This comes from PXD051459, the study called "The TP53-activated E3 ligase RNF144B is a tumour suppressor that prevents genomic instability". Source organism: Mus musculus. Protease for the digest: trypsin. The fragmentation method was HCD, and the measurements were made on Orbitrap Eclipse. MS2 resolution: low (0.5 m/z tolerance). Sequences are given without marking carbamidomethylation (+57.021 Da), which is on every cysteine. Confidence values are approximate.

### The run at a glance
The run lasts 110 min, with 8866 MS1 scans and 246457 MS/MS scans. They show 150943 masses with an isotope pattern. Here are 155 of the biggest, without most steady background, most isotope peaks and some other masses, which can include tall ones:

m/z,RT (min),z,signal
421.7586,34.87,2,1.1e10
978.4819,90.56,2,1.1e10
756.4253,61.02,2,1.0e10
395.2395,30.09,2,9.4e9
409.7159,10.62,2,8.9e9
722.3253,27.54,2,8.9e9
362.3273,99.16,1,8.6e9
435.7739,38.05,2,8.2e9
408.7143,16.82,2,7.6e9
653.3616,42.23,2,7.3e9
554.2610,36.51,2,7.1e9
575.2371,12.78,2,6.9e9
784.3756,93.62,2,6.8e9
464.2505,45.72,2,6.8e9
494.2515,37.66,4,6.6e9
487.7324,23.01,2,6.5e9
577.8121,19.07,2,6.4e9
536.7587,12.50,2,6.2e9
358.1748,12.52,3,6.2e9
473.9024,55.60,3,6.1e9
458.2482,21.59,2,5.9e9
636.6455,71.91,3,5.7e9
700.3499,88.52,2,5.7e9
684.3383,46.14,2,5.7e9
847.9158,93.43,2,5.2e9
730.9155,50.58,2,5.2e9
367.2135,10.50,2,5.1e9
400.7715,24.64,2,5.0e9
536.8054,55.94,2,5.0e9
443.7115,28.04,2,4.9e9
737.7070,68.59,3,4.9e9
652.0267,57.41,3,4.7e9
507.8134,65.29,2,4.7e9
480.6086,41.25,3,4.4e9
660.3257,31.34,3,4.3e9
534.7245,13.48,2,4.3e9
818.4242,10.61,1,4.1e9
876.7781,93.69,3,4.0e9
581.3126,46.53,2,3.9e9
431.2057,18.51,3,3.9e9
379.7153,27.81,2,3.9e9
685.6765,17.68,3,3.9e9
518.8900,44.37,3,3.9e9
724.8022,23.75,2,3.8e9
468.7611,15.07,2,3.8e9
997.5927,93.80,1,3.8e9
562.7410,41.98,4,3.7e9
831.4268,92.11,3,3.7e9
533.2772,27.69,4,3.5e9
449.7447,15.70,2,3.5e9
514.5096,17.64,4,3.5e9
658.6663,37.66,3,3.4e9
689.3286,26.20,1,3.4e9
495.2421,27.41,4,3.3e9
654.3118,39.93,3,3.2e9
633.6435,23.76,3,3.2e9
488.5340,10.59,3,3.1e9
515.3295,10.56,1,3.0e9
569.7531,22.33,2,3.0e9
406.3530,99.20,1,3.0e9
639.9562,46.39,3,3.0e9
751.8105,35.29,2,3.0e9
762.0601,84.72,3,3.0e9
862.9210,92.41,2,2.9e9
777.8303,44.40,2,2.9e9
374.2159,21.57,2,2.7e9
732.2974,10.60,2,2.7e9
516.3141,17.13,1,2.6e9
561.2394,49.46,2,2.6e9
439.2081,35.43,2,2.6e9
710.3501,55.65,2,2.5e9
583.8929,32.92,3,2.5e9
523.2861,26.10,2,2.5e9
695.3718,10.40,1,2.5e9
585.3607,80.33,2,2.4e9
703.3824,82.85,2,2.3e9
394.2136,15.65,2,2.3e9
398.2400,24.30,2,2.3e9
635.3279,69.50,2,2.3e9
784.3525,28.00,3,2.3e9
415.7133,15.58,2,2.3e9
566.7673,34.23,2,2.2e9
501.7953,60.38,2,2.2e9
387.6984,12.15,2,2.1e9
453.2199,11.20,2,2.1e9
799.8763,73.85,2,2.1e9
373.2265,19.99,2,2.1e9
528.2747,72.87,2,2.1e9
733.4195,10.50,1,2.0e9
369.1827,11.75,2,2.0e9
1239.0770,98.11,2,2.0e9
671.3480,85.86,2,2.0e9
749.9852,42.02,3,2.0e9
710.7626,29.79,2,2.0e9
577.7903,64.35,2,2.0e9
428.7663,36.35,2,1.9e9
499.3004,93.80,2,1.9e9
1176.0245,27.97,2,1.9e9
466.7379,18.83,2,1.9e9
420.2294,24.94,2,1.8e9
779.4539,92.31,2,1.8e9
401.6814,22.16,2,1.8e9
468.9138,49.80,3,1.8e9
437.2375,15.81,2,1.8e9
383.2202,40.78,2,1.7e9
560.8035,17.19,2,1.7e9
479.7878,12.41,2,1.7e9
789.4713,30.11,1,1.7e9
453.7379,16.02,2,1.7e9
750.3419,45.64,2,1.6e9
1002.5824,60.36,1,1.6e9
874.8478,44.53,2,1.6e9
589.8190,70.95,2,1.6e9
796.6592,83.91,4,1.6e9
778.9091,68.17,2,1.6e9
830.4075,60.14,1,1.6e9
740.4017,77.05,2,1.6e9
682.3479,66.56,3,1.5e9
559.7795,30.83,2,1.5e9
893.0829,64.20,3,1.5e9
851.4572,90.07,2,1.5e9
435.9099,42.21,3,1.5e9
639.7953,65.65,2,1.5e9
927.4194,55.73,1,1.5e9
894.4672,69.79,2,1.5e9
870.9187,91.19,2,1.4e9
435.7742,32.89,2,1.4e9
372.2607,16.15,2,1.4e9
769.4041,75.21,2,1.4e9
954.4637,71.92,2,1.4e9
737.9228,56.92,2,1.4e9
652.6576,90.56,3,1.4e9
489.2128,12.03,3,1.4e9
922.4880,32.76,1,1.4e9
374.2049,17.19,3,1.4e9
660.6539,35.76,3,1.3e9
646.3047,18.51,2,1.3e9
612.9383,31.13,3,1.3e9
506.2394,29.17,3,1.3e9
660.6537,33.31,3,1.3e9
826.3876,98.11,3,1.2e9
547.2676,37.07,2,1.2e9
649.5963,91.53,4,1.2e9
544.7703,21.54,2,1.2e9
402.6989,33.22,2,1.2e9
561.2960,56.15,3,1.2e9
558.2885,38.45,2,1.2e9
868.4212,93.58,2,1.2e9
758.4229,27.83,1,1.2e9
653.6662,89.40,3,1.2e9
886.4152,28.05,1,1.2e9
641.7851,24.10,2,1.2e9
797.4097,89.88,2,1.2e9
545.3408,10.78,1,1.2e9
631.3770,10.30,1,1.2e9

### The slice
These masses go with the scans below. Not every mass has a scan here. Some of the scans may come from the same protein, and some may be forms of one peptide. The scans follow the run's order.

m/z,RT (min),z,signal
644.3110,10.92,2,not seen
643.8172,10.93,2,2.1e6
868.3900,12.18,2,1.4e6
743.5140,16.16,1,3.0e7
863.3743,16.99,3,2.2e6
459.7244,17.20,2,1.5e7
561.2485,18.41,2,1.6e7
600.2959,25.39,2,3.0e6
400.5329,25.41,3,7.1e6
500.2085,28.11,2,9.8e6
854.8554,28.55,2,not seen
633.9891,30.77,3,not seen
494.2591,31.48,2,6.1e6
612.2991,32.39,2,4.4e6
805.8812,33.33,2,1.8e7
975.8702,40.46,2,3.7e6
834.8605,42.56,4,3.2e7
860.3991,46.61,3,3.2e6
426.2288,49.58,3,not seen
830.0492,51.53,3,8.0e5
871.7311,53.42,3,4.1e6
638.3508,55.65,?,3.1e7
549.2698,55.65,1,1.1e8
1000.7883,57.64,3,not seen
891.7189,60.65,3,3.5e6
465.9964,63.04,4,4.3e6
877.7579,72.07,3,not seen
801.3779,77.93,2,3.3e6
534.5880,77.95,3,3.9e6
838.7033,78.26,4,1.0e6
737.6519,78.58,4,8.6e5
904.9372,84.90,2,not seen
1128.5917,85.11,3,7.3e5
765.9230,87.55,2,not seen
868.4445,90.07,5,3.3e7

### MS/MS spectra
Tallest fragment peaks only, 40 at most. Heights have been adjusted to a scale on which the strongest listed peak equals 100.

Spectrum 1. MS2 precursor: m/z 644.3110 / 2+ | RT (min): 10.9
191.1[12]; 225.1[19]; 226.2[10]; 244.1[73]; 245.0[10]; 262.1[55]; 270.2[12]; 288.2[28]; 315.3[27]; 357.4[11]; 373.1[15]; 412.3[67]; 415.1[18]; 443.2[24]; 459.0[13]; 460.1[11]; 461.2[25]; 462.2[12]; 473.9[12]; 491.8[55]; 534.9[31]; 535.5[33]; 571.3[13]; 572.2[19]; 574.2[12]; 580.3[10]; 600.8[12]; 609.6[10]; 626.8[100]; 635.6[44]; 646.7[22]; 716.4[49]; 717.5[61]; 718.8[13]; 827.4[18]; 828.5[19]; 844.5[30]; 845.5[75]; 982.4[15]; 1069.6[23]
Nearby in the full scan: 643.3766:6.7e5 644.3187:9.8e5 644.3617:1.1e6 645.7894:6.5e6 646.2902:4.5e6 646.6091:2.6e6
Marked peaks:
y4+ 461.2
y5+ 574.2
y7+ 716.4
y8+ 845.5
y9+ 982.4
y9++ 491.8
y10+ 1069.6
y10++ 535.5
y11++ 600.8
b4+ 443.2
b5+ 572.2
b8+ 827.4
y3-NH3+ 373.1
y8-NH3+ 828.5
b3-H2O+ 288.2
a2+ 191.1
a4+ 415.1
parent-H2O++ 635.6
Proposed peptides:
1) SMSHQ(+0.98)AAIASQR (prob. 0.70)
2) SMSHQAAIASQ(+0.98)R (prob. 0.20)
Too few site-determining ions to place the modification firmly.

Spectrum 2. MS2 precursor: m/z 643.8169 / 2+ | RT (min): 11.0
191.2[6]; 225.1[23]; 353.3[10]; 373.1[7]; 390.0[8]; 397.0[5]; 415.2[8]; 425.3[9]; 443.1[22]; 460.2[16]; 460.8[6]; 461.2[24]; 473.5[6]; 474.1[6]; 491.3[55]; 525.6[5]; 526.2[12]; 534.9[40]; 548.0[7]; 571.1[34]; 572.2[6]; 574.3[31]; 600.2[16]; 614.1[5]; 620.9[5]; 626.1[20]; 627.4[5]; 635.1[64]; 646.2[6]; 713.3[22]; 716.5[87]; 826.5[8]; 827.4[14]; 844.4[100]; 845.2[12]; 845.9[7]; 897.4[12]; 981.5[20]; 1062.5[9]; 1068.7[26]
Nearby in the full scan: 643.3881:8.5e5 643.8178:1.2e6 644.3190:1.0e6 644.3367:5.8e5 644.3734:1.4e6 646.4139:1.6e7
Marked peaks:
y3+ 390.0
y4+ 461.2
y5+ 574.3
y7+ 716.5
y8+ 844.4
y9+ 981.5
y9++ 491.3
y10+ 1068.7
y10++ 534.9
y11++ 600.2
b4+ 443.1
b5+ 571.1
b7+ 713.3
b9+ 897.4
y3-NH3+ 373.1
y6-H2O+ 627.4
y8-NH3+ 827.4
b4-H2O+ 425.3
a2+ 191.2
a4+ 415.2
b8+ or y8-H2O+ 826.5
parent-H2O++ 635.1
b5+ M+1 572.2
Proposed peptides:
1) SMSHQAAIASQR (prob. 0.99)

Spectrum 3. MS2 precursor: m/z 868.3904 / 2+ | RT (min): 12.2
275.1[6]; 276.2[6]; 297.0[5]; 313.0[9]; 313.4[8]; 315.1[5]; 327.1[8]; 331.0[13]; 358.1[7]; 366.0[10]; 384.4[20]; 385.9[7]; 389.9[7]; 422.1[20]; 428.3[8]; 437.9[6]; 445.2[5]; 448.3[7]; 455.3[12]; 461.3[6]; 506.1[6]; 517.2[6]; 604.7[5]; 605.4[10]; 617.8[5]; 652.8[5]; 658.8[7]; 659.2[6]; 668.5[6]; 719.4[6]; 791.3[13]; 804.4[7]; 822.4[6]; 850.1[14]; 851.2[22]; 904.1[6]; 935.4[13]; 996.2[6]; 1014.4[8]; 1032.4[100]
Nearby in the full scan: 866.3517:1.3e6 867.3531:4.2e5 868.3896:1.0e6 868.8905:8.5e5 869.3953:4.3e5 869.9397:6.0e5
Marked peaks:
y2+ 276.2
y5+ 461.3
y7+ 605.4
y9+ 791.3
y11+ 935.4
y12+ 1032.4
b4+ 331.0
y3-H2O+ 315.1
y12-H2O+ 1014.4
b4-H2O+ 313.0
b5-H2O+ 384.4
b6-H2O+ 455.3
a6+ 445.2
Proposed peptides:
1) TAASAASGSPGSGEGSAGGEK (prob. 0.90)

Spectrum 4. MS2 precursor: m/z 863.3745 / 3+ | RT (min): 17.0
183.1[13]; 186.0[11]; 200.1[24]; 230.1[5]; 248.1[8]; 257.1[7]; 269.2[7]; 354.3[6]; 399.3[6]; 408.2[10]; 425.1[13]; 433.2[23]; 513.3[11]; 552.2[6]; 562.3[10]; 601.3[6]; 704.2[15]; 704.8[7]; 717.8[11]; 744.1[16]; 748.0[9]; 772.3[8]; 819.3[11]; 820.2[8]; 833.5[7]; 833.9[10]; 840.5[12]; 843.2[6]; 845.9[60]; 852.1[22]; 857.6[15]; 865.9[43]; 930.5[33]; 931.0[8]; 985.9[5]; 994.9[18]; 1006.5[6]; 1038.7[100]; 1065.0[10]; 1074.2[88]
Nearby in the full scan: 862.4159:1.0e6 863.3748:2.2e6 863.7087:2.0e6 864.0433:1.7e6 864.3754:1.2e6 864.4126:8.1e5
Marked peaks:
y2+ 248.1
y4+ 433.2
y5+ 562.3
y8+ 819.3
y18++ 865.9
y19++ 930.5
y20++ 994.9
y21++ 1038.7
y22++ 1074.2
b2+ 200.1
b3+ 257.1
b6+ 513.3
y2-H2O+ 230.1
y20-H2O++ 985.9
y22-H2O++ 1065.0
b2-NH3+ 183.1
b5-NH3+ 425.1
b16++ or y15++ 744.1
Proposed peptides:
1) AQGGQASEEGADRN(+0.98)GGPGEDAAEGQTK (prob. 0.98)

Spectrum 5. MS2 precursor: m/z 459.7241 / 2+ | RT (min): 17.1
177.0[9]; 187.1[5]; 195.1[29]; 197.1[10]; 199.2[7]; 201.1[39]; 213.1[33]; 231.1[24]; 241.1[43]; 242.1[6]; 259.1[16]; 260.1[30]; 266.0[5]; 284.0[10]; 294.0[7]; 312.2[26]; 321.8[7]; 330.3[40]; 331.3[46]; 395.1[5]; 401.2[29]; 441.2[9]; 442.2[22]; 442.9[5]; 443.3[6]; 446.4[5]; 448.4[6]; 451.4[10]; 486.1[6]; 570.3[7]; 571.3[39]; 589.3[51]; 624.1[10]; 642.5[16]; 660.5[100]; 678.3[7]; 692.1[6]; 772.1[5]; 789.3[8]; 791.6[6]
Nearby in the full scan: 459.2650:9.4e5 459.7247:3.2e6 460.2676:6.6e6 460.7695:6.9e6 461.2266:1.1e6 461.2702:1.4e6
Marked peaks:
y2+ 260.1
y3+ 331.3
y5+ 589.3
y6+ 660.5
y7+ 789.3
y7++ 395.1
b2+ 259.1
b3+ 330.3
y4-H2O+ 442.2
y6-H2O+ 642.5
b2-H2O+ 241.1
b3-H2O+ 312.2
b4-H2O+ 441.2
b5-H2O+ 570.3
a2+ 231.1
Proposed peptides:
1) EEAEEALK (prob. 0.99)

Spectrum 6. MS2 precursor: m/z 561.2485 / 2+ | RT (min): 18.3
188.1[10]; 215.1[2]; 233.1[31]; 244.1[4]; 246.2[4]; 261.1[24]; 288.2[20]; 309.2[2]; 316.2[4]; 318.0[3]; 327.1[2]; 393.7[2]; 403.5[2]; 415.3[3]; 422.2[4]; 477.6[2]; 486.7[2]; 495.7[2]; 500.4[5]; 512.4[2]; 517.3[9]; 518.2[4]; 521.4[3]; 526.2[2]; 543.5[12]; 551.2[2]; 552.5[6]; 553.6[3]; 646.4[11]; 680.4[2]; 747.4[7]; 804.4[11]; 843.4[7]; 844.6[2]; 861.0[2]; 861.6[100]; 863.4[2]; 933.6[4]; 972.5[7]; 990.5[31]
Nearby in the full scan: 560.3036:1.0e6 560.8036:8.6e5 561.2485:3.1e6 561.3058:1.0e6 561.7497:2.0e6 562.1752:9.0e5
Marked peaks:
y2+ 288.2
y4+ 517.3
y5+ 646.4
y6+ 747.4
y7+ 804.4
y8+ 861.6
y9+ 990.5
y9++ 495.7
b2+ 261.1
b3+ 318.0
y4-NH3+ 500.4
y8-H2O+ 843.4
y8-H2O++ 422.2
y9-H2O+ 972.5
y9-H2O++ 486.7
b2-NH3+ 244.1
a2+ 233.1
parent-H2O++ 552.5
y4+ M+1 518.2
y8-H2O+ M+1 844.6
Proposed peptides:
1) MEGGTENDLR (prob. 0.99)

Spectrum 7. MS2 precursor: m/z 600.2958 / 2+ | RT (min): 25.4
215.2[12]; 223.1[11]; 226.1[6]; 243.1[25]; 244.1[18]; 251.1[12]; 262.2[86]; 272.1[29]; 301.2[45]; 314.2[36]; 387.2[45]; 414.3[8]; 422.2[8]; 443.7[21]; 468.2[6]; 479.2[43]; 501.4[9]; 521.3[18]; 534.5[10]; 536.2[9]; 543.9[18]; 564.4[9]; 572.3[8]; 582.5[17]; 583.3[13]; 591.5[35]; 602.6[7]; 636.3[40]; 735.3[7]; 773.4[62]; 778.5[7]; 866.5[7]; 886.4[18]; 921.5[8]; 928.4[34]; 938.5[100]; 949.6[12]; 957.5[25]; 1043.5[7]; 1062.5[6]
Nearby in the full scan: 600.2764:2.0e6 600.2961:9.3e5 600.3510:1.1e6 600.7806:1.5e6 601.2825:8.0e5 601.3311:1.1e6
Marked peaks:
y2+ 262.2
y3+ 422.2
y4+ 521.3
y5+ 636.3
y6+ 773.4
y6++ 387.2
y7+ 886.4
y7++ 443.7
y8+ 957.5
y8++ 479.2
y9++ 543.9
b2+ 243.1
b3+ 314.2
b5+ 564.4
b7+ 778.5
b8+ 938.5
b2-NH3+ 226.1
a2+ 215.2
parent-H2O++ 591.5
Proposed peptides:
1) LEALHDVCSR (prob. 0.99)

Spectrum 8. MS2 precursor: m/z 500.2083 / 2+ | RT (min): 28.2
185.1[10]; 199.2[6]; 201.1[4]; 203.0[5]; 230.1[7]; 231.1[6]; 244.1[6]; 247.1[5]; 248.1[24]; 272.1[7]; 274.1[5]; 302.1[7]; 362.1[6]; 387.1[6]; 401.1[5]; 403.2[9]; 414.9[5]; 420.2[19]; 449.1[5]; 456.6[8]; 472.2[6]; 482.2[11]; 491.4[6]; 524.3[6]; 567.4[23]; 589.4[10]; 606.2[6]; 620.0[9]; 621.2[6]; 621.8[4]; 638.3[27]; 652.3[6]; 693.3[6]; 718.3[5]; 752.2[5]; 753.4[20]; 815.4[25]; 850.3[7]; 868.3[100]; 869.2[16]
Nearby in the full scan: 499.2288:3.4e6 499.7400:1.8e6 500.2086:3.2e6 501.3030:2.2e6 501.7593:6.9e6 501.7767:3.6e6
Marked peaks:
y2+ 248.1
y4+ 420.2
y5+ 567.4
y6+ 638.3
y7+ 753.4
y8+ 868.3
b2+ 247.1
b3+ 362.1
b7+ 752.2
y4-NH3+ 403.2
y8-H2O+ 850.3
y8+ M+1 869.2
Proposed peptides:
1) MN(+0.98)DAFGDTK (prob. 0.98)

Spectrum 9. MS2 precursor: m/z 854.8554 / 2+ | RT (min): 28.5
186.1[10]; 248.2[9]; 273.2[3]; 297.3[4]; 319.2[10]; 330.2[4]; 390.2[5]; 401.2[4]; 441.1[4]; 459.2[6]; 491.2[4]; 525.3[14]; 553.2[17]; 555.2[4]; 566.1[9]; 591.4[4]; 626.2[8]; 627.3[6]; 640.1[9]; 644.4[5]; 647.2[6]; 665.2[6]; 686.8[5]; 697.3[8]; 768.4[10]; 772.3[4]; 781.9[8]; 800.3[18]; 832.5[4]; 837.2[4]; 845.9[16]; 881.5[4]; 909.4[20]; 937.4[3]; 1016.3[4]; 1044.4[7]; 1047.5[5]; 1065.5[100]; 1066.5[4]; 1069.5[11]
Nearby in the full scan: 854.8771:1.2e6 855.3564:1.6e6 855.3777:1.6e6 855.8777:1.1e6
Marked peaks:
y2+ 248.2
y3+ 319.2
y4+ 390.2
y5+ 491.2
y7+ 665.2
y9+ 909.4
y10+ 1069.5
b5+ 553.2
b6+ 640.1
b7+ 800.3
b9+ 1044.4
b15++ 781.9
a5+ 525.3
a7+ 772.3
a9+ 1016.3
parent-H2O++ 845.9
Proposed peptides:
1) (-17.03)-QSCGHSCPFSSTAATK (prob. 0.99)

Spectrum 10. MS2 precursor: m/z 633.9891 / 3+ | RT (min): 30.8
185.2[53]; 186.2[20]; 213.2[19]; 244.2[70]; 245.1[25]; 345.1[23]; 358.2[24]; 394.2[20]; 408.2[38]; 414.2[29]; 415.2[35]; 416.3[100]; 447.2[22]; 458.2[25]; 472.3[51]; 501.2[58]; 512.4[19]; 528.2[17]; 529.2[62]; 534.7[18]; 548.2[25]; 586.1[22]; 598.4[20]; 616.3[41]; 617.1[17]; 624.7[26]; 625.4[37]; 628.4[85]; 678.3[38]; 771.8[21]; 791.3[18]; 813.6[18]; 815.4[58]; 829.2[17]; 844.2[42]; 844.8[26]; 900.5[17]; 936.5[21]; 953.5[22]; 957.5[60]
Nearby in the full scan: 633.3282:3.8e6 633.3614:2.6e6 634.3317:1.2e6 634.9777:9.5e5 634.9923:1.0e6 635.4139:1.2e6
Marked peaks:
y2+ 244.2
y3+ 358.2
y9+ 900.5
y10+ 957.5
b5+ 678.3
b6+ 815.4
b7++ 472.3
b8++ 501.2
b14++ 771.8
b15++ 829.2
b6++ or y12+++ 408.2
Proposed peptides:
1) RLTFCHQGSAGVLDNPK (prob. 0.99)

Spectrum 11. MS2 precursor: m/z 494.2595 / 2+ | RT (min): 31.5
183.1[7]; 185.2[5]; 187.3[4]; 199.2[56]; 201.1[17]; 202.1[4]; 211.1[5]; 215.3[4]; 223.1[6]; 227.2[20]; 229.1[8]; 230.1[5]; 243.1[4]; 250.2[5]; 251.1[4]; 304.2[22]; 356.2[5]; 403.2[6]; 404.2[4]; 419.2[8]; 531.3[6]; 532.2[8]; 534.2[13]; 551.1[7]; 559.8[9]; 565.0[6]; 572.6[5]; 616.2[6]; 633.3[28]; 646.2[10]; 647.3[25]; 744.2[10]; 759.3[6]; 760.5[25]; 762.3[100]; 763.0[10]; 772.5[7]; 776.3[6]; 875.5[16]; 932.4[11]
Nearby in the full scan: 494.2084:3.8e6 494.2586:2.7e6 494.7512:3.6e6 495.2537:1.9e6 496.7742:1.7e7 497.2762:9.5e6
Marked peaks:
y2+ 304.2
y3+ 403.2
y4+ 531.3
y5+ 646.2
y6+ 759.3
b2+ 229.1
b2-H2O+ 211.1
a2+ 201.1
Proposed peptides:
1) EVLDQVER (prob. 0.90)

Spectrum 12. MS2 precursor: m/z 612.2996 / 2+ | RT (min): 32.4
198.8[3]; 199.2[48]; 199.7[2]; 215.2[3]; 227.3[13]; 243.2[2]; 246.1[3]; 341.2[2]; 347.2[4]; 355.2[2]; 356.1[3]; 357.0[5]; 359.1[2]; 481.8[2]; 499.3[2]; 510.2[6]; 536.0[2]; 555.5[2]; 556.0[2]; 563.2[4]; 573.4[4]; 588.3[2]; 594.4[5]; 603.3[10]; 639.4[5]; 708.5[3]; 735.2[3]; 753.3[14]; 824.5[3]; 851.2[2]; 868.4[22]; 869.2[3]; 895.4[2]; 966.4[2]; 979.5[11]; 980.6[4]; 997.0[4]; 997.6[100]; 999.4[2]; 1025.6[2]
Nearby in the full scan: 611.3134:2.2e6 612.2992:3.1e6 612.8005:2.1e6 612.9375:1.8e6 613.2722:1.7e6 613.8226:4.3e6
Marked peaks:
y2+ 246.1
y3+ 347.2
y4+ 510.2
y5+ 639.4
y6+ 753.3
y7+ 868.4
y8+ 997.6
y9++ 556.0
b2+ 227.3
b3+ 356.1
y7-NH3+ 851.2
y8-H2O+ 979.5
a2+ 199.2
parent-H2O++ 603.3
y8-H2O+ M+1 980.6
Proposed peptides:
1) LIEDNEYTAR (prob. 0.85)
2) IIEDNEYTAR (prob. 0.15)
I/L variants: identical fragment masses.

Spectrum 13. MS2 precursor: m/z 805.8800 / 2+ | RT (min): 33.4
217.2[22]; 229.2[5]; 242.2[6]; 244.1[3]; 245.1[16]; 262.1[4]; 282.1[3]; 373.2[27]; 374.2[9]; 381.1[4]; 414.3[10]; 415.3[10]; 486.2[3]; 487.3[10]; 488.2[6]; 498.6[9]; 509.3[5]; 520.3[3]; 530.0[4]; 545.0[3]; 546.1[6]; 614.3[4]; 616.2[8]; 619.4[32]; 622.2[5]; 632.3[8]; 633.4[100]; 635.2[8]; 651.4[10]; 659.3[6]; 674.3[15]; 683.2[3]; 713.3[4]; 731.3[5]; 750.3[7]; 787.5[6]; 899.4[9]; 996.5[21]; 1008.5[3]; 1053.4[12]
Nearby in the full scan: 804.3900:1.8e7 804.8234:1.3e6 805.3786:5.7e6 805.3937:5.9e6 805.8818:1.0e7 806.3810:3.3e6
Marked peaks:
y2+ 262.1
y4+ 488.2
y5+ 616.2
y6+ 731.3
y8+ 899.4
y9+ 996.5
y9++ 498.6
y10+ 1053.4
y12++ 619.4
b2+ 245.1
b3+ 373.2
b6+ 614.3
y2-H2O+ 244.1
y6-H2O+ 713.3
y13-H2O++ 674.3
a2+ 217.2
b3+ M+1 374.2
Proposed peptides:
1) MLQPSGPPADKPEEN with an M+1 precursor (prob. 0.90)

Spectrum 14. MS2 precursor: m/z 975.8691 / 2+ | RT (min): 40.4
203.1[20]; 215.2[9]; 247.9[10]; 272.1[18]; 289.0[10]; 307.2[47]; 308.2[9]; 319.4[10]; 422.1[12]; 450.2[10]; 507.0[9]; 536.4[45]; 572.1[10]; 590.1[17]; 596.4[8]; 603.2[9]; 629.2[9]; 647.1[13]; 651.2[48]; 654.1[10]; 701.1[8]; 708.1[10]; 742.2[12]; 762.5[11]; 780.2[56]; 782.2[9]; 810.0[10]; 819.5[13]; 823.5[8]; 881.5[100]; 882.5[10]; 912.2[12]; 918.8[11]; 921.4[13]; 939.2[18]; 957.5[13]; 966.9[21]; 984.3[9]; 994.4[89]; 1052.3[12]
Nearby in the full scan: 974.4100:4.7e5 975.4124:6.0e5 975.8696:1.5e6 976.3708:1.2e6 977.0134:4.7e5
Marked peaks:
y2+ 307.2
y4+ 536.4
y5+ 651.2
y6+ 780.2
y7+ 881.5
y8+ 994.4
b2+ 203.1
b4+ 450.2
b5+ 507.0
b9+ 957.5
b3-H2O+ 272.1
b6-H2O+ 590.1
b7-H2O+ 647.1
b9-H2O+ 939.2
b10-H2O+ 1052.3
y3+ or a4+ 422.1
parent-H2O++ 966.9
y7+ M+1 882.5
Proposed peptides:
1) DSSCGTGYELTEDNN(+0.98)CK (prob. 0.98)

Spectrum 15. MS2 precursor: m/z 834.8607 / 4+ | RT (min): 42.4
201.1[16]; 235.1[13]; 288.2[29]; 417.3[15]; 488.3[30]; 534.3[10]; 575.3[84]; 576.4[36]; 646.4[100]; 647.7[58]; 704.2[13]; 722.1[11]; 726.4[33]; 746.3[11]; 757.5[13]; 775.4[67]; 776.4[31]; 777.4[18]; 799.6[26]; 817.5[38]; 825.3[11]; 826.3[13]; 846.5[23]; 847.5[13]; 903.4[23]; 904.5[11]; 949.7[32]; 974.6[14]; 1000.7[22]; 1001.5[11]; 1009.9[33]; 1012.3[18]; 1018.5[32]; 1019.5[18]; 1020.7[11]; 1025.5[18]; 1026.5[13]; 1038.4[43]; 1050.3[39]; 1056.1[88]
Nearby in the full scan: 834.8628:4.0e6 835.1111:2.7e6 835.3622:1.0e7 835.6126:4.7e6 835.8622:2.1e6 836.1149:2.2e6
Marked peaks:
y2+ 288.2
y3+ 417.3
y4+ 488.3
y5+ 575.3
y6+ 646.4
y7+ 775.4
y8+ 846.5
y9+ 903.4
y10+ 1018.5
b7+ 726.4
b10+ 1025.5
b19++ 1038.4
y7-H2O+ 757.5
b8+ or b23-H2O+++ 825.3
y5+ M+1 576.4
y7+ M+1 776.4
y8+ M+1 847.5
y9+ M+1 904.5
y10+ M+1 1019.5
b10+ M+1 1026.5
Proposed peptides:
1) TAMSTPHVAEPAENEHDEQDEN(+0.98)GAEASAELR (prob. 0.35)
2) TAMSTPHVAEPAEN(+0.98)EHDEQDENGAEASAELR (prob. 0.05)
Too few site-determining ions to place the modification firmly.

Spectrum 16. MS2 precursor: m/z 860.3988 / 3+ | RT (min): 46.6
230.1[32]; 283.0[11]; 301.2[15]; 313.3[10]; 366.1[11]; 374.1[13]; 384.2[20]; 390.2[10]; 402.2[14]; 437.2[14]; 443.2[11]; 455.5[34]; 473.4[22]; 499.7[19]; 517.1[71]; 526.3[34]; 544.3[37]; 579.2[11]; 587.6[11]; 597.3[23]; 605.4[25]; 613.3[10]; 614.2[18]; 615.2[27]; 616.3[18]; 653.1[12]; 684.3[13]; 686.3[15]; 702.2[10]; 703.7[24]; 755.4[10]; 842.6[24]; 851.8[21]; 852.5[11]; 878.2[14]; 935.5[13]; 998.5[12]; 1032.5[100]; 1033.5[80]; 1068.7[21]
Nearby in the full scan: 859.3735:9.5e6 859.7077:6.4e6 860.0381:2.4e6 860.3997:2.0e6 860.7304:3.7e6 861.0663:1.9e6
Compared with scan 3, this peptide measures about 843.41 Da heavier. Shared peaks include scan 3's y7+, y11+ and y12+.
Marked peaks:
y4+ 390.2
y7+ 605.4
y10+ 878.2
y11+ 935.5
y12+ 1032.5
y12++ 517.1
y17++ 703.7
b3+ 230.1
b4+ 301.2
b5+ 402.2
b7+ 544.3
b8+ 615.2
b22++ 851.8
y5-H2O+ 443.2
b5-H2O+ 384.2
b7-H2O+ 526.3
b8-H2O+ 597.3
b9-H2O+ 684.3
b10-H2O+ 755.4
b13-H2O+ 998.5
b22-H2O++ 842.6
b6+ or b12++ 473.4
b9+ or b18++ 702.2
y12+ M+1 1033.5
Proposed peptides:
1) SAAATAAASAATAASAASGSPGSGEGSAGGEK (prob. 0.90)

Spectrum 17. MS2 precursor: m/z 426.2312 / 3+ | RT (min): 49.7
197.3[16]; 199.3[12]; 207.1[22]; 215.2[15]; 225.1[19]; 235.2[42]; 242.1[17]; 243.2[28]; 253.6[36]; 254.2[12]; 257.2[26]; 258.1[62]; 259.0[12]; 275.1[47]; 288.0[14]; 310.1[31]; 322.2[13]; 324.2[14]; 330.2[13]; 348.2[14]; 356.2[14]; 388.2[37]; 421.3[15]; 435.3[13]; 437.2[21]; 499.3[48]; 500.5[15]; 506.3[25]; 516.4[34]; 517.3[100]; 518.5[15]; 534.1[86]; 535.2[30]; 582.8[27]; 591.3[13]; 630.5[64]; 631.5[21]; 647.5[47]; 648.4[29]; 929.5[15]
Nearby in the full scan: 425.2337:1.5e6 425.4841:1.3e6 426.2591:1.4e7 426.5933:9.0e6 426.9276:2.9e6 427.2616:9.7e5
Marked peaks:
y3+ 388.2
y4+ 517.3
b2+ 258.1
b4+ 516.4
y2-H2O+ 242.1
y2-NH3+ 243.2
y4+ M+1 518.5
Proposed peptides:
1) EKEELMEKLK (prob. 0.98)

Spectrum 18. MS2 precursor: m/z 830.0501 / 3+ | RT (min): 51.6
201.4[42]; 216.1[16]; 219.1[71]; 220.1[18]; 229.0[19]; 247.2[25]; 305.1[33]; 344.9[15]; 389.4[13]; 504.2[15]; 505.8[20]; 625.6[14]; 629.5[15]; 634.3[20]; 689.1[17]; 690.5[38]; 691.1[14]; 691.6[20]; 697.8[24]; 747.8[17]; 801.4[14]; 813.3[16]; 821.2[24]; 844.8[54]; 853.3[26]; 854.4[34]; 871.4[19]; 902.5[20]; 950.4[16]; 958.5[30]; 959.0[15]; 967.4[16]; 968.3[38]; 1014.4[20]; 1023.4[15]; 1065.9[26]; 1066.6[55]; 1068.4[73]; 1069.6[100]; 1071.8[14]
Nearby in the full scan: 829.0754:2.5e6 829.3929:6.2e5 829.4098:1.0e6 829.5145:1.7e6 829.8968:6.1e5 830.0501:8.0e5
Marked peaks:
y3+ 305.1
y6+ 634.3
y15++ 844.8
y17++ 958.5
y19++ 1065.9
b2+ 229.0
b14-H2O++ 813.3
Proposed peptides:
1) VEQSQLDSSQHCDEPLSEITGK with an M+1 precursor (prob. 0.85)

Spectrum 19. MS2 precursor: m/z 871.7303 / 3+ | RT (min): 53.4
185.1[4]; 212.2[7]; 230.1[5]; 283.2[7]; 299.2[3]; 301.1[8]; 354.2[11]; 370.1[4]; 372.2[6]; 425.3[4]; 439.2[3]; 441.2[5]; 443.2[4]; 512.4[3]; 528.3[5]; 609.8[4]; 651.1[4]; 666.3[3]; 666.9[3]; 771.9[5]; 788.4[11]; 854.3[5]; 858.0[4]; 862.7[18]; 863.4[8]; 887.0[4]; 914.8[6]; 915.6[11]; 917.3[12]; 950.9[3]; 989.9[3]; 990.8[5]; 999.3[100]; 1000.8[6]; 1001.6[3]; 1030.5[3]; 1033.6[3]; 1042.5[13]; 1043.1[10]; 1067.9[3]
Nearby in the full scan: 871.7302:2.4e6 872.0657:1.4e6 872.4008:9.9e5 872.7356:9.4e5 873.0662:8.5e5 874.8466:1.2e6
Marked peaks:
y6+ 788.4
y7+ 917.3
y8+ 1030.5
y15++ 858.0
y17++ 914.8
y19++ 999.3
y20++ 1042.5
b3+ 230.1
b4+ 301.1
b5+ 372.2
b6+ 443.2
y19-H2O++ 989.9
b3-H2O+ 212.2
b4-H2O+ 283.2
b5-H2O+ 354.2
Proposed peptides:
1) AASAAASSPAGGGGEAQELLEHCGVCR (prob. 0.90)

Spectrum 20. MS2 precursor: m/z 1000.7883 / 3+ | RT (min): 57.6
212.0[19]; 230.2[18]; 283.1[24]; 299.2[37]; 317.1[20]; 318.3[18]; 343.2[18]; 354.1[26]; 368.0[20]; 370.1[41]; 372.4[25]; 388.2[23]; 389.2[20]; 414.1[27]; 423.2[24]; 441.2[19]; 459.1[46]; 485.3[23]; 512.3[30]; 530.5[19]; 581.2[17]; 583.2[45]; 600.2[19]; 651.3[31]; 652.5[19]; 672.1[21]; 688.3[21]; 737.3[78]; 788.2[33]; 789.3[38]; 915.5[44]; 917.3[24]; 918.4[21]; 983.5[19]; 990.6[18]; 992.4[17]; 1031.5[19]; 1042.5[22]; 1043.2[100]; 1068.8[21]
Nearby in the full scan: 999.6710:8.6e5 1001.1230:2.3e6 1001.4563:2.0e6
Marked peaks:
y5+ 651.3
y6+ 788.2
b5+ 388.2
b6+ 459.1
b6++ 230.2
b9+ 688.3
b18++ 672.1
b5-H2O+ 370.1
b6-H2O+ 441.2
b4+ or y2-H2O+ 317.1
y7+ or b12+ 917.3
y20++ or b25++ 1042.5
Proposed peptides:
1) ASSAAAASAAASSPAGGGGEAQELLEHCGVCR (prob. 0.90)

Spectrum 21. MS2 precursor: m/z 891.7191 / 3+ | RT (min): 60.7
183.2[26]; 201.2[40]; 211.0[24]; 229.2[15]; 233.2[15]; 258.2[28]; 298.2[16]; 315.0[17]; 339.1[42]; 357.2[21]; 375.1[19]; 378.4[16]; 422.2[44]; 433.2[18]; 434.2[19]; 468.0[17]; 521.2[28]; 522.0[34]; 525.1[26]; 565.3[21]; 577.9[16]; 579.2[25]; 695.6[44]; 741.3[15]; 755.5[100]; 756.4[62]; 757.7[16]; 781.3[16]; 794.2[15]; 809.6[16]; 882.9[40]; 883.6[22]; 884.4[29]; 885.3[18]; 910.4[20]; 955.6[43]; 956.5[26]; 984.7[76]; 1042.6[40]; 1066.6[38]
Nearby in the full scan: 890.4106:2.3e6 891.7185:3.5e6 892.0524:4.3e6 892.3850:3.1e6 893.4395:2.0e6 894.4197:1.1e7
Marked peaks:
y4+ 422.2
y5+ 521.2
y7+ 755.5
y7++ 378.4
y8+ 884.4
y9+ 955.6
y10+ 1042.6
y10++ 522.0
y11++ 565.3
y13++ 695.6
y19++ 984.7
b2+ 229.2
b3+ 357.2
b8+ 910.4
b3-H2O+ 339.1
b5-H2O+ 525.1
a2+ 201.2
y7+ M+1 756.4
y8+ M+1 885.3
y9+ M+1 956.5
Proposed peptides:
1) EVQEGYGFGSDDPYSSAEPHVSGMK (prob. 0.99)

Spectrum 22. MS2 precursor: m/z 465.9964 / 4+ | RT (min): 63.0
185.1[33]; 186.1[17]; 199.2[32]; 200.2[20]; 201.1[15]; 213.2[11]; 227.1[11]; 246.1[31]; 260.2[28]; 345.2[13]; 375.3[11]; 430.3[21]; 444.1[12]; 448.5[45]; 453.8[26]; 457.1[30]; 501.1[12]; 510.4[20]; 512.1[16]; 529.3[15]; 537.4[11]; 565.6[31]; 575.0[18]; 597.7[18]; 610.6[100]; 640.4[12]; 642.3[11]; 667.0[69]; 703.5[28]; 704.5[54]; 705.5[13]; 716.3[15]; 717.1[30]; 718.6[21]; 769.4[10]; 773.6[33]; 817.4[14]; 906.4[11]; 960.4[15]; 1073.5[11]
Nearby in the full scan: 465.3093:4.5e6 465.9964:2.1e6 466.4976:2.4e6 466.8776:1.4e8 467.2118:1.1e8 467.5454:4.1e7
Marked peaks:
y2+ 260.2
y3+ 375.3
y6+ 769.4
y7+ 906.4
y7++ 453.8
y8++ 510.4
y9++ 575.0
y10++ 610.6
y11++ 667.0
y12++ 716.3
y13++ 773.6
b2+ 185.1
b4+ 430.3
b5+ 529.3
b6+ 642.3
Proposed peptides:
1) AIMNVLAELHQEHDLK (prob. 0.99)

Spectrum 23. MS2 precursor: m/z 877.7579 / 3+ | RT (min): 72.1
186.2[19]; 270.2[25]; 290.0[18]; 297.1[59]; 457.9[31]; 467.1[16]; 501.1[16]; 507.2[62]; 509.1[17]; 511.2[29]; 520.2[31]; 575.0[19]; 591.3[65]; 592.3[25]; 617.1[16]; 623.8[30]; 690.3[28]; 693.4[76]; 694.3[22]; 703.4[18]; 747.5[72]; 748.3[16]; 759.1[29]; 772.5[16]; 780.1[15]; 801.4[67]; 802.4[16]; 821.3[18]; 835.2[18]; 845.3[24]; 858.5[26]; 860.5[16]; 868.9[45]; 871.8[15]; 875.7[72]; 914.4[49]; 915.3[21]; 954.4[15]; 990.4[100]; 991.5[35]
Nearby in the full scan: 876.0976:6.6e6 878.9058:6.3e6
Marked peaks:
y2+ 290.0
y4+ 520.2
y5+ 591.3
y6+ 690.3
y7+ 747.5
y8+ 875.7
y9+ 990.4
y13++ 693.4
y14++ 759.1
b2+ 270.2
b7+ 801.4
b8+ 914.4
b8++ 457.9
b9++ 501.1
b15++ 821.3
y8-NH3+ 858.5
b5-H3PO4+ 507.2
b7-H3PO4+ 703.4
b11-H3PO4++ 575.0
b11++ or b12-H3PO4++ 623.8
parent-H3PO4+++ 845.3
parent-H2O+++ 871.8
y5+ M+1 592.3
y7+ M+1 748.3
b7+ M+1 802.4
b8+ M+1 915.3
y9+ M+1 991.5
Proposed peptides:
1) RLPAS(+79.97)PVISNMPAQVDQGVATEDR (prob. 0.95)

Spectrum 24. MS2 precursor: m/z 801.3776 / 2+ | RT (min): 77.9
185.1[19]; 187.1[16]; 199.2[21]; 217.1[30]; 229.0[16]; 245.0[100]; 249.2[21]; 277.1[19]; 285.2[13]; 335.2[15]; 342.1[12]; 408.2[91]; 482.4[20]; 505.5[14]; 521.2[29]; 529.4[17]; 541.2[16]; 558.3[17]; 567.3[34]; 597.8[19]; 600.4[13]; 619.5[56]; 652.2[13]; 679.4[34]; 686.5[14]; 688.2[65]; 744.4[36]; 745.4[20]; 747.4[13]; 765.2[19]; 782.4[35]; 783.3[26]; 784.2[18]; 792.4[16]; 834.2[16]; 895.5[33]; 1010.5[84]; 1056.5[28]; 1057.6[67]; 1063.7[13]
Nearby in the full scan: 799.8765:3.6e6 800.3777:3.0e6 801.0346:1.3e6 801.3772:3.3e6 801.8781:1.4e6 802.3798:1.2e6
Marked peaks:
y3+ 335.2
y4+ 482.4
y5+ 619.5
y6+ 782.4
y7+ 895.5
y8+ 1010.5
y9++ 541.2
y10++ 597.8
y11++ 679.4
y12++ 744.4
b2+ 245.0
b3+ 408.2
b4+ 521.2
a2+ 217.1
parent-H2O++ 792.4
Proposed peptides:
1) DEYLADLYHFSTK (prob. 0.99)

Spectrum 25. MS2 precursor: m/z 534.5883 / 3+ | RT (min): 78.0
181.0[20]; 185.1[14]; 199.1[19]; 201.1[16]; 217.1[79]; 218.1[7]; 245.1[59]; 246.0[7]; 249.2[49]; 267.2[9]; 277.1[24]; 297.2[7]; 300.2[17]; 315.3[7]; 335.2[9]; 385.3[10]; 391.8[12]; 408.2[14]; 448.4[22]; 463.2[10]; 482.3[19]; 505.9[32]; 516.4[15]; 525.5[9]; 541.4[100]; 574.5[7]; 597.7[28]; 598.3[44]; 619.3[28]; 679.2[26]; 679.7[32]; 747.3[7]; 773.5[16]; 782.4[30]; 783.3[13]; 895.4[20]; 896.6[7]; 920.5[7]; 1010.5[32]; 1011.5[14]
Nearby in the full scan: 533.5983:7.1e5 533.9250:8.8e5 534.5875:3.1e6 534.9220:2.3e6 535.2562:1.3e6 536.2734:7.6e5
The same neutral mass as scan 24, in a different charge state and at about the same time. The peaks in common include that scan's y4+, y5+, y6+, y7+, y8+, y9++, y10++ and y11++.
Marked peaks:
y3+ 335.2
y4+ 482.3
y5+ 619.3
y6+ 782.4
y6++ 391.8
y7+ 895.4
y7++ 448.4
y8+ 1010.5
y8++ 505.9
y9++ 541.4
y10++ 598.3
y11++ 679.7
b2+ 245.1
b3+ 408.2
a2+ 217.1
y6+ M+1 783.3
y7+ M+1 896.6
y8+ M+1 1011.5
Proposed peptides:
1) DEYLADLYHFSTK (prob. 0.99)

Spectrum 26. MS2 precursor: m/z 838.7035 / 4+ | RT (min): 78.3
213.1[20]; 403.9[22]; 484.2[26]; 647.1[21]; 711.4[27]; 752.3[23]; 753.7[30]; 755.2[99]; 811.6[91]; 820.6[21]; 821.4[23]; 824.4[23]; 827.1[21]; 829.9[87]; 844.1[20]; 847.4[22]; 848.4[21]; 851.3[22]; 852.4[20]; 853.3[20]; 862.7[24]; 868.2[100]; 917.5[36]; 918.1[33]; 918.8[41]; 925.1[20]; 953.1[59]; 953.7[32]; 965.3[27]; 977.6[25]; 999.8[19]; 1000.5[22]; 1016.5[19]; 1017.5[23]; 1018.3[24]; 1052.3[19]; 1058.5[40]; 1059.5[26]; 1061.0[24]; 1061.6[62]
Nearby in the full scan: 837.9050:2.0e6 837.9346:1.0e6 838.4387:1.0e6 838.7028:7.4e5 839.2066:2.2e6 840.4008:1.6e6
Marked peaks:
y11++ 647.1
y12++ 711.4
y13++ 755.2
y14++ 811.6
y15++ 868.2
y16++ 917.5
y17++ 953.1
y18++ 1017.5
y19++ 1061.6
y19-H2O++ 1052.3
b4-H2O+ 484.2
Proposed peptides:
1) EFKPADSSLQQSEAVILSETISPLRPQRPK (prob. 0.90)

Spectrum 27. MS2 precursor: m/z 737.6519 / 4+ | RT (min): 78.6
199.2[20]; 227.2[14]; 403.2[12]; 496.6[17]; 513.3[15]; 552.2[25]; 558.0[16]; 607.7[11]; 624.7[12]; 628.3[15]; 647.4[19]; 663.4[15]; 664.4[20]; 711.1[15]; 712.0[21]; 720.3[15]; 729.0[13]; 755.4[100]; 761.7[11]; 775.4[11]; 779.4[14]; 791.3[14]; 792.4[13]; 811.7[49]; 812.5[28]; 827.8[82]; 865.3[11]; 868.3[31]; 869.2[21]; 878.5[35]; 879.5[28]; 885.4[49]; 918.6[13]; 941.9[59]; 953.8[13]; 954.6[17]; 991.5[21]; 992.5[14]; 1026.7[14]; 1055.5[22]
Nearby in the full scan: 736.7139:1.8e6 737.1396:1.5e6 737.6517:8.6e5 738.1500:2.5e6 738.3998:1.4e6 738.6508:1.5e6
Relative to scan 26, the neutral mass is about 404.21 Da lighter. The peaks in common include scan 26's y13++, y14++ and y15++.
Marked peaks:
y8+ 991.5
y8++ 496.6
y13++ 755.4
y14++ 811.7
y15++ 868.3
b14++ 720.3
y2-NH3+ 227.2
y8+ M+1 992.5
Proposed peptides:
1) PADSSLQQSEAVILSETISPLRPQRPK (prob. 0.60)

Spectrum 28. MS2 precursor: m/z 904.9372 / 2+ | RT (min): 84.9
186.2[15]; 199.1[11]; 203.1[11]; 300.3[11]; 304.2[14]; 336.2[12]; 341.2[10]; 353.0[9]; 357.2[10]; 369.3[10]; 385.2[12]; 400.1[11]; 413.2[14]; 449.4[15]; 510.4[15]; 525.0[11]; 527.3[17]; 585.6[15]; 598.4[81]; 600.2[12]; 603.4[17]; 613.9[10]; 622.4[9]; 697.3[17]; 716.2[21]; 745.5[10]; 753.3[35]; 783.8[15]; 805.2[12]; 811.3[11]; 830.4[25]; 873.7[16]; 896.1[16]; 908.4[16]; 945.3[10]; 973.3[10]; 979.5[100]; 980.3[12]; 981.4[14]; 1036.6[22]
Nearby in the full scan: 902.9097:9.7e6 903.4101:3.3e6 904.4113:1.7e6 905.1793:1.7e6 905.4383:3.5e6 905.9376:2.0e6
Marked peaks:
y5+ 598.4
y6+ 697.3
y7+ 811.3
y9+ 979.5
y14++ 753.3
b2+ 203.1
b3+ 304.2
b6+ 603.4
b8+ 830.4
parent-H2O++ 896.1
Proposed peptides:
1) SDTPAMLNPANVPTHLM (prob. 0.99)

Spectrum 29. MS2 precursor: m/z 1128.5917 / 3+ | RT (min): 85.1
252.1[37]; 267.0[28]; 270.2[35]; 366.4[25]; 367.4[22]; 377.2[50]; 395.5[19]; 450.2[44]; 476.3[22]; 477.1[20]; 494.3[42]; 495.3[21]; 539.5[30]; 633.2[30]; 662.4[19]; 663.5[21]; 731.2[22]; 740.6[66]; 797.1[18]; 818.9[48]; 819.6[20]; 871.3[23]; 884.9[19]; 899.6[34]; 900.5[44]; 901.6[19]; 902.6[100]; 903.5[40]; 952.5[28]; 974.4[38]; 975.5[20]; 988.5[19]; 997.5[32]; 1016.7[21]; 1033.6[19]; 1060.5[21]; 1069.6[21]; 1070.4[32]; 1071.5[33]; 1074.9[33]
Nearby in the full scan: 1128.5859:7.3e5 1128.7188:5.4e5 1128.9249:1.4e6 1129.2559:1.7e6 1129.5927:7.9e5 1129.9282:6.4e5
Marked peaks:
y4+ 476.3
y7+ 731.2
y7++ 366.4
y9+ 899.6
y9++ 450.2
y17++ 818.9
y19++ 902.6
y20++ 952.5
b9+ 974.4
b21++ 1060.5
b10-H2O+ 1069.6
b10-NH3+ 1070.4
b9+ M+1 975.5
Proposed peptides:
1) VSSQQVSEELPPVTVPAPATTPAPTPAPASMAVR (prob. 0.60)

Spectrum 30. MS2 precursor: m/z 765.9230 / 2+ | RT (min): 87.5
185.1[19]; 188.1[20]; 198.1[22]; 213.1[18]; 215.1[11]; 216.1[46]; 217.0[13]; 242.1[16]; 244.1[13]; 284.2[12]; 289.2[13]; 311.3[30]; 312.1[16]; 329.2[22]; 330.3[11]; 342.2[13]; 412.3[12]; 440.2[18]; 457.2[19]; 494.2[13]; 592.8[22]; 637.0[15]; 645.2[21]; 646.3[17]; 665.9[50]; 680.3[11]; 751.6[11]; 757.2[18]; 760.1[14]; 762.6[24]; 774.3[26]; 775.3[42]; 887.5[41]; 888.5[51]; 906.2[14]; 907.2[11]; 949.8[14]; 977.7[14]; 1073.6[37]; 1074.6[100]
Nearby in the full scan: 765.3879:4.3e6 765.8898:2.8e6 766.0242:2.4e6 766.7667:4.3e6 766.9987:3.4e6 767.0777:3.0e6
Marked peaks: no assignments
Proposed peptides: unassigned

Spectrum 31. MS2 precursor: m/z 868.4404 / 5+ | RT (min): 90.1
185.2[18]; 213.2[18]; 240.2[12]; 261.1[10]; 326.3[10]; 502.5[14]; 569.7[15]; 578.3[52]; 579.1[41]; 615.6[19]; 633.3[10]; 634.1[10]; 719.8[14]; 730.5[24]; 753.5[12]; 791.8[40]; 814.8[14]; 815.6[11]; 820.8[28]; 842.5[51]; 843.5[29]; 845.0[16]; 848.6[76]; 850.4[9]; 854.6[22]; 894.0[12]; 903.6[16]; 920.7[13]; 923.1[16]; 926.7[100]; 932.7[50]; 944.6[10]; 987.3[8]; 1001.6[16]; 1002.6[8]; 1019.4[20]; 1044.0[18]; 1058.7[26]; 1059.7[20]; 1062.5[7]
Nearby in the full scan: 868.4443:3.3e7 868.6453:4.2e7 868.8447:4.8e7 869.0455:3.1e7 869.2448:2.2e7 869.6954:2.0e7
Marked peaks:
y4+ 502.5
y5+ 615.6
y6+ 730.5
y8+ 944.6
y9+ 1001.6
y10+ 1058.7
y11++ 578.3
b2+ 213.2
b3+ 326.3
b15++ 923.1
b16++ 987.3
b19+++ 753.5
b20+++ 791.8
b21+++ 820.8
b23+++ 903.6
b24+++ 932.7
b26+++ 1019.4
a2+ 185.2
b14++ or b22+++ 854.6
y9+ M+1 1002.6
y10+ M+1 1059.7
Proposed peptides:
1) VLLALFCHEPCR(+0.98)PLHQLATDSTFSMEQPGGTLDLTLIR (prob. 0.30)
2) VLLALFCHEPCRPLHQ(+0.98)LATDSTFSMEQPGGTLDLTLIR (prob. 0.25)
3) VLLALFCHEPCRPLHQLATDSTFSMEQ(+0.98)PGGTLDLTLIR (prob. 0.10)
Too few site-determining ions to place the modification firmly.

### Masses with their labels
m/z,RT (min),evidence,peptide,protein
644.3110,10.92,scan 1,SMSHQ(+0.98)AAIASQR (site uncertain),Vps26b
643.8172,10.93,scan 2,SMSHQAAIASQR,Vps26b
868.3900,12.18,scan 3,TAASAASGSPGSGEGSAGGEK,Trim28
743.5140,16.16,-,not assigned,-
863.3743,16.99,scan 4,AQGGQASEEGADRN(+0.98)GGPGEDAAEGQTK,Lyar
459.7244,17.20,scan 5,EEAEEALK,Srrt
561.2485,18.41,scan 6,MEGGTENDLR,Srrt
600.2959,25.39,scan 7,LEALHDVCSR,Sh3bp1
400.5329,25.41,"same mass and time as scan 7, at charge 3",LEALHDVCSR,Sh3bp1
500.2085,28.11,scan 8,MN(+0.98)DAFGDTK,Trim28
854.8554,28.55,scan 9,(-17.03)-QSCGHSCPFSSTAATK,Mms19
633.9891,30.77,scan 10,RLTFCHQGSAGVLDNPK,Dpp9
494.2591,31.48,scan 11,EVLDQVER,Src
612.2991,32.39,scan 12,LIEDNEYTAR,Src (or a close relative)
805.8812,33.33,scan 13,MLQPSGPPADKPEEN with an M+1 precursor,Sf3b5
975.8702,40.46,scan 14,DSSCGTGYELTEDNN(+0.98)CK,Fbln1
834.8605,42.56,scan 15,TAMSTPHVAEPAENEHDEQDEN(+0.98)GAEASAELR (only a guess),"Msn, if the peptide is right"
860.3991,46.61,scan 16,SAAATAAASAATAASAASGSPGSGEGSAGGEK,Trim28
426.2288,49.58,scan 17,EKEELMEKLK,Msn
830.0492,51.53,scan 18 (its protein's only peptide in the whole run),VEQSQLDSSQHCDEPLSEITGK with an M+1 precursor,Tgs1 (rests on one peptide)
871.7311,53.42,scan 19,AASAAASSPAGGGGEAQELLEHCGVCR,Trim28
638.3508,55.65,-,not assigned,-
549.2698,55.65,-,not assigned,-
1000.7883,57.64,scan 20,ASSAAAASAAASSPAGGGGEAQELLEHCGVCR,Trim28
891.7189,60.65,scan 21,EVQEGYGFGSDDPYSSAEPHVSGMK,Trim28
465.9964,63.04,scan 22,AIMNVLAELHQEHDLK,Cnot1
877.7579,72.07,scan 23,RLPAS(+79.97)PVISNMPAQVDQGVATEDR,Sh3bp1
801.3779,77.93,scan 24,DEYLADLYHFSTK,Sh3bp1
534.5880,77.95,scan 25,DEYLADLYHFSTK,Sh3bp1
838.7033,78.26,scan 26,EFKPADSSLQQSEAVILSETISPLRPQRPK,Dock1
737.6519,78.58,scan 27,PADSSLQQSEAVILSETISPLRPQRPK (uncertain),"Dock1, if the peptide is right"
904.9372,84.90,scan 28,SDTPAMLNPANVPTHLM,FAM120A
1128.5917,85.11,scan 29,VSSQQVSEELPPVTVPAPATTPAPTPAPASMAVR (uncertain),"Sh3bp1, if the peptide is right"
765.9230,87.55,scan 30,not assigned,-
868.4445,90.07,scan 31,VLLALFCHEPCR(+0.98)PLHQLATDSTFSMEQPGGTLDLTLIR (only a guess),"Trim28, if the peptide is right"

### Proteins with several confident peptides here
- Scans 3, 8, 16, 19, 20 and 21: 6 peptides of Transcription intermediary factor 1-beta (Trim28, Q62318). These scans cover residues 4-35, 39-70, 445-469 and 796-804 of its 834 residues. Scan 31 may belong here too.
- Scans 5 and 6: 2 peptides of Serrate RNA effector molecule homolog (Srrt, Q99MR6). These scans cover residues 257-266 and 383-390 of its 875 residues.
- Scans 7, 23, 24 and 25: 3 peptides of SH3 domain-binding protein 1 (Sh3bp1, P55194). These scans cover residues 207-219, 381-390 and 628-651 of its 680 residues. Scan 29 may belong here too.
- Scans 11 and 12: 2 peptides of Proto-oncogene tyrosine-protein kinase Src (Src, P05480). These scans cover residues 412-421 and 472-479 of its 535 residues. 1 of the peptides could also come from a close relative.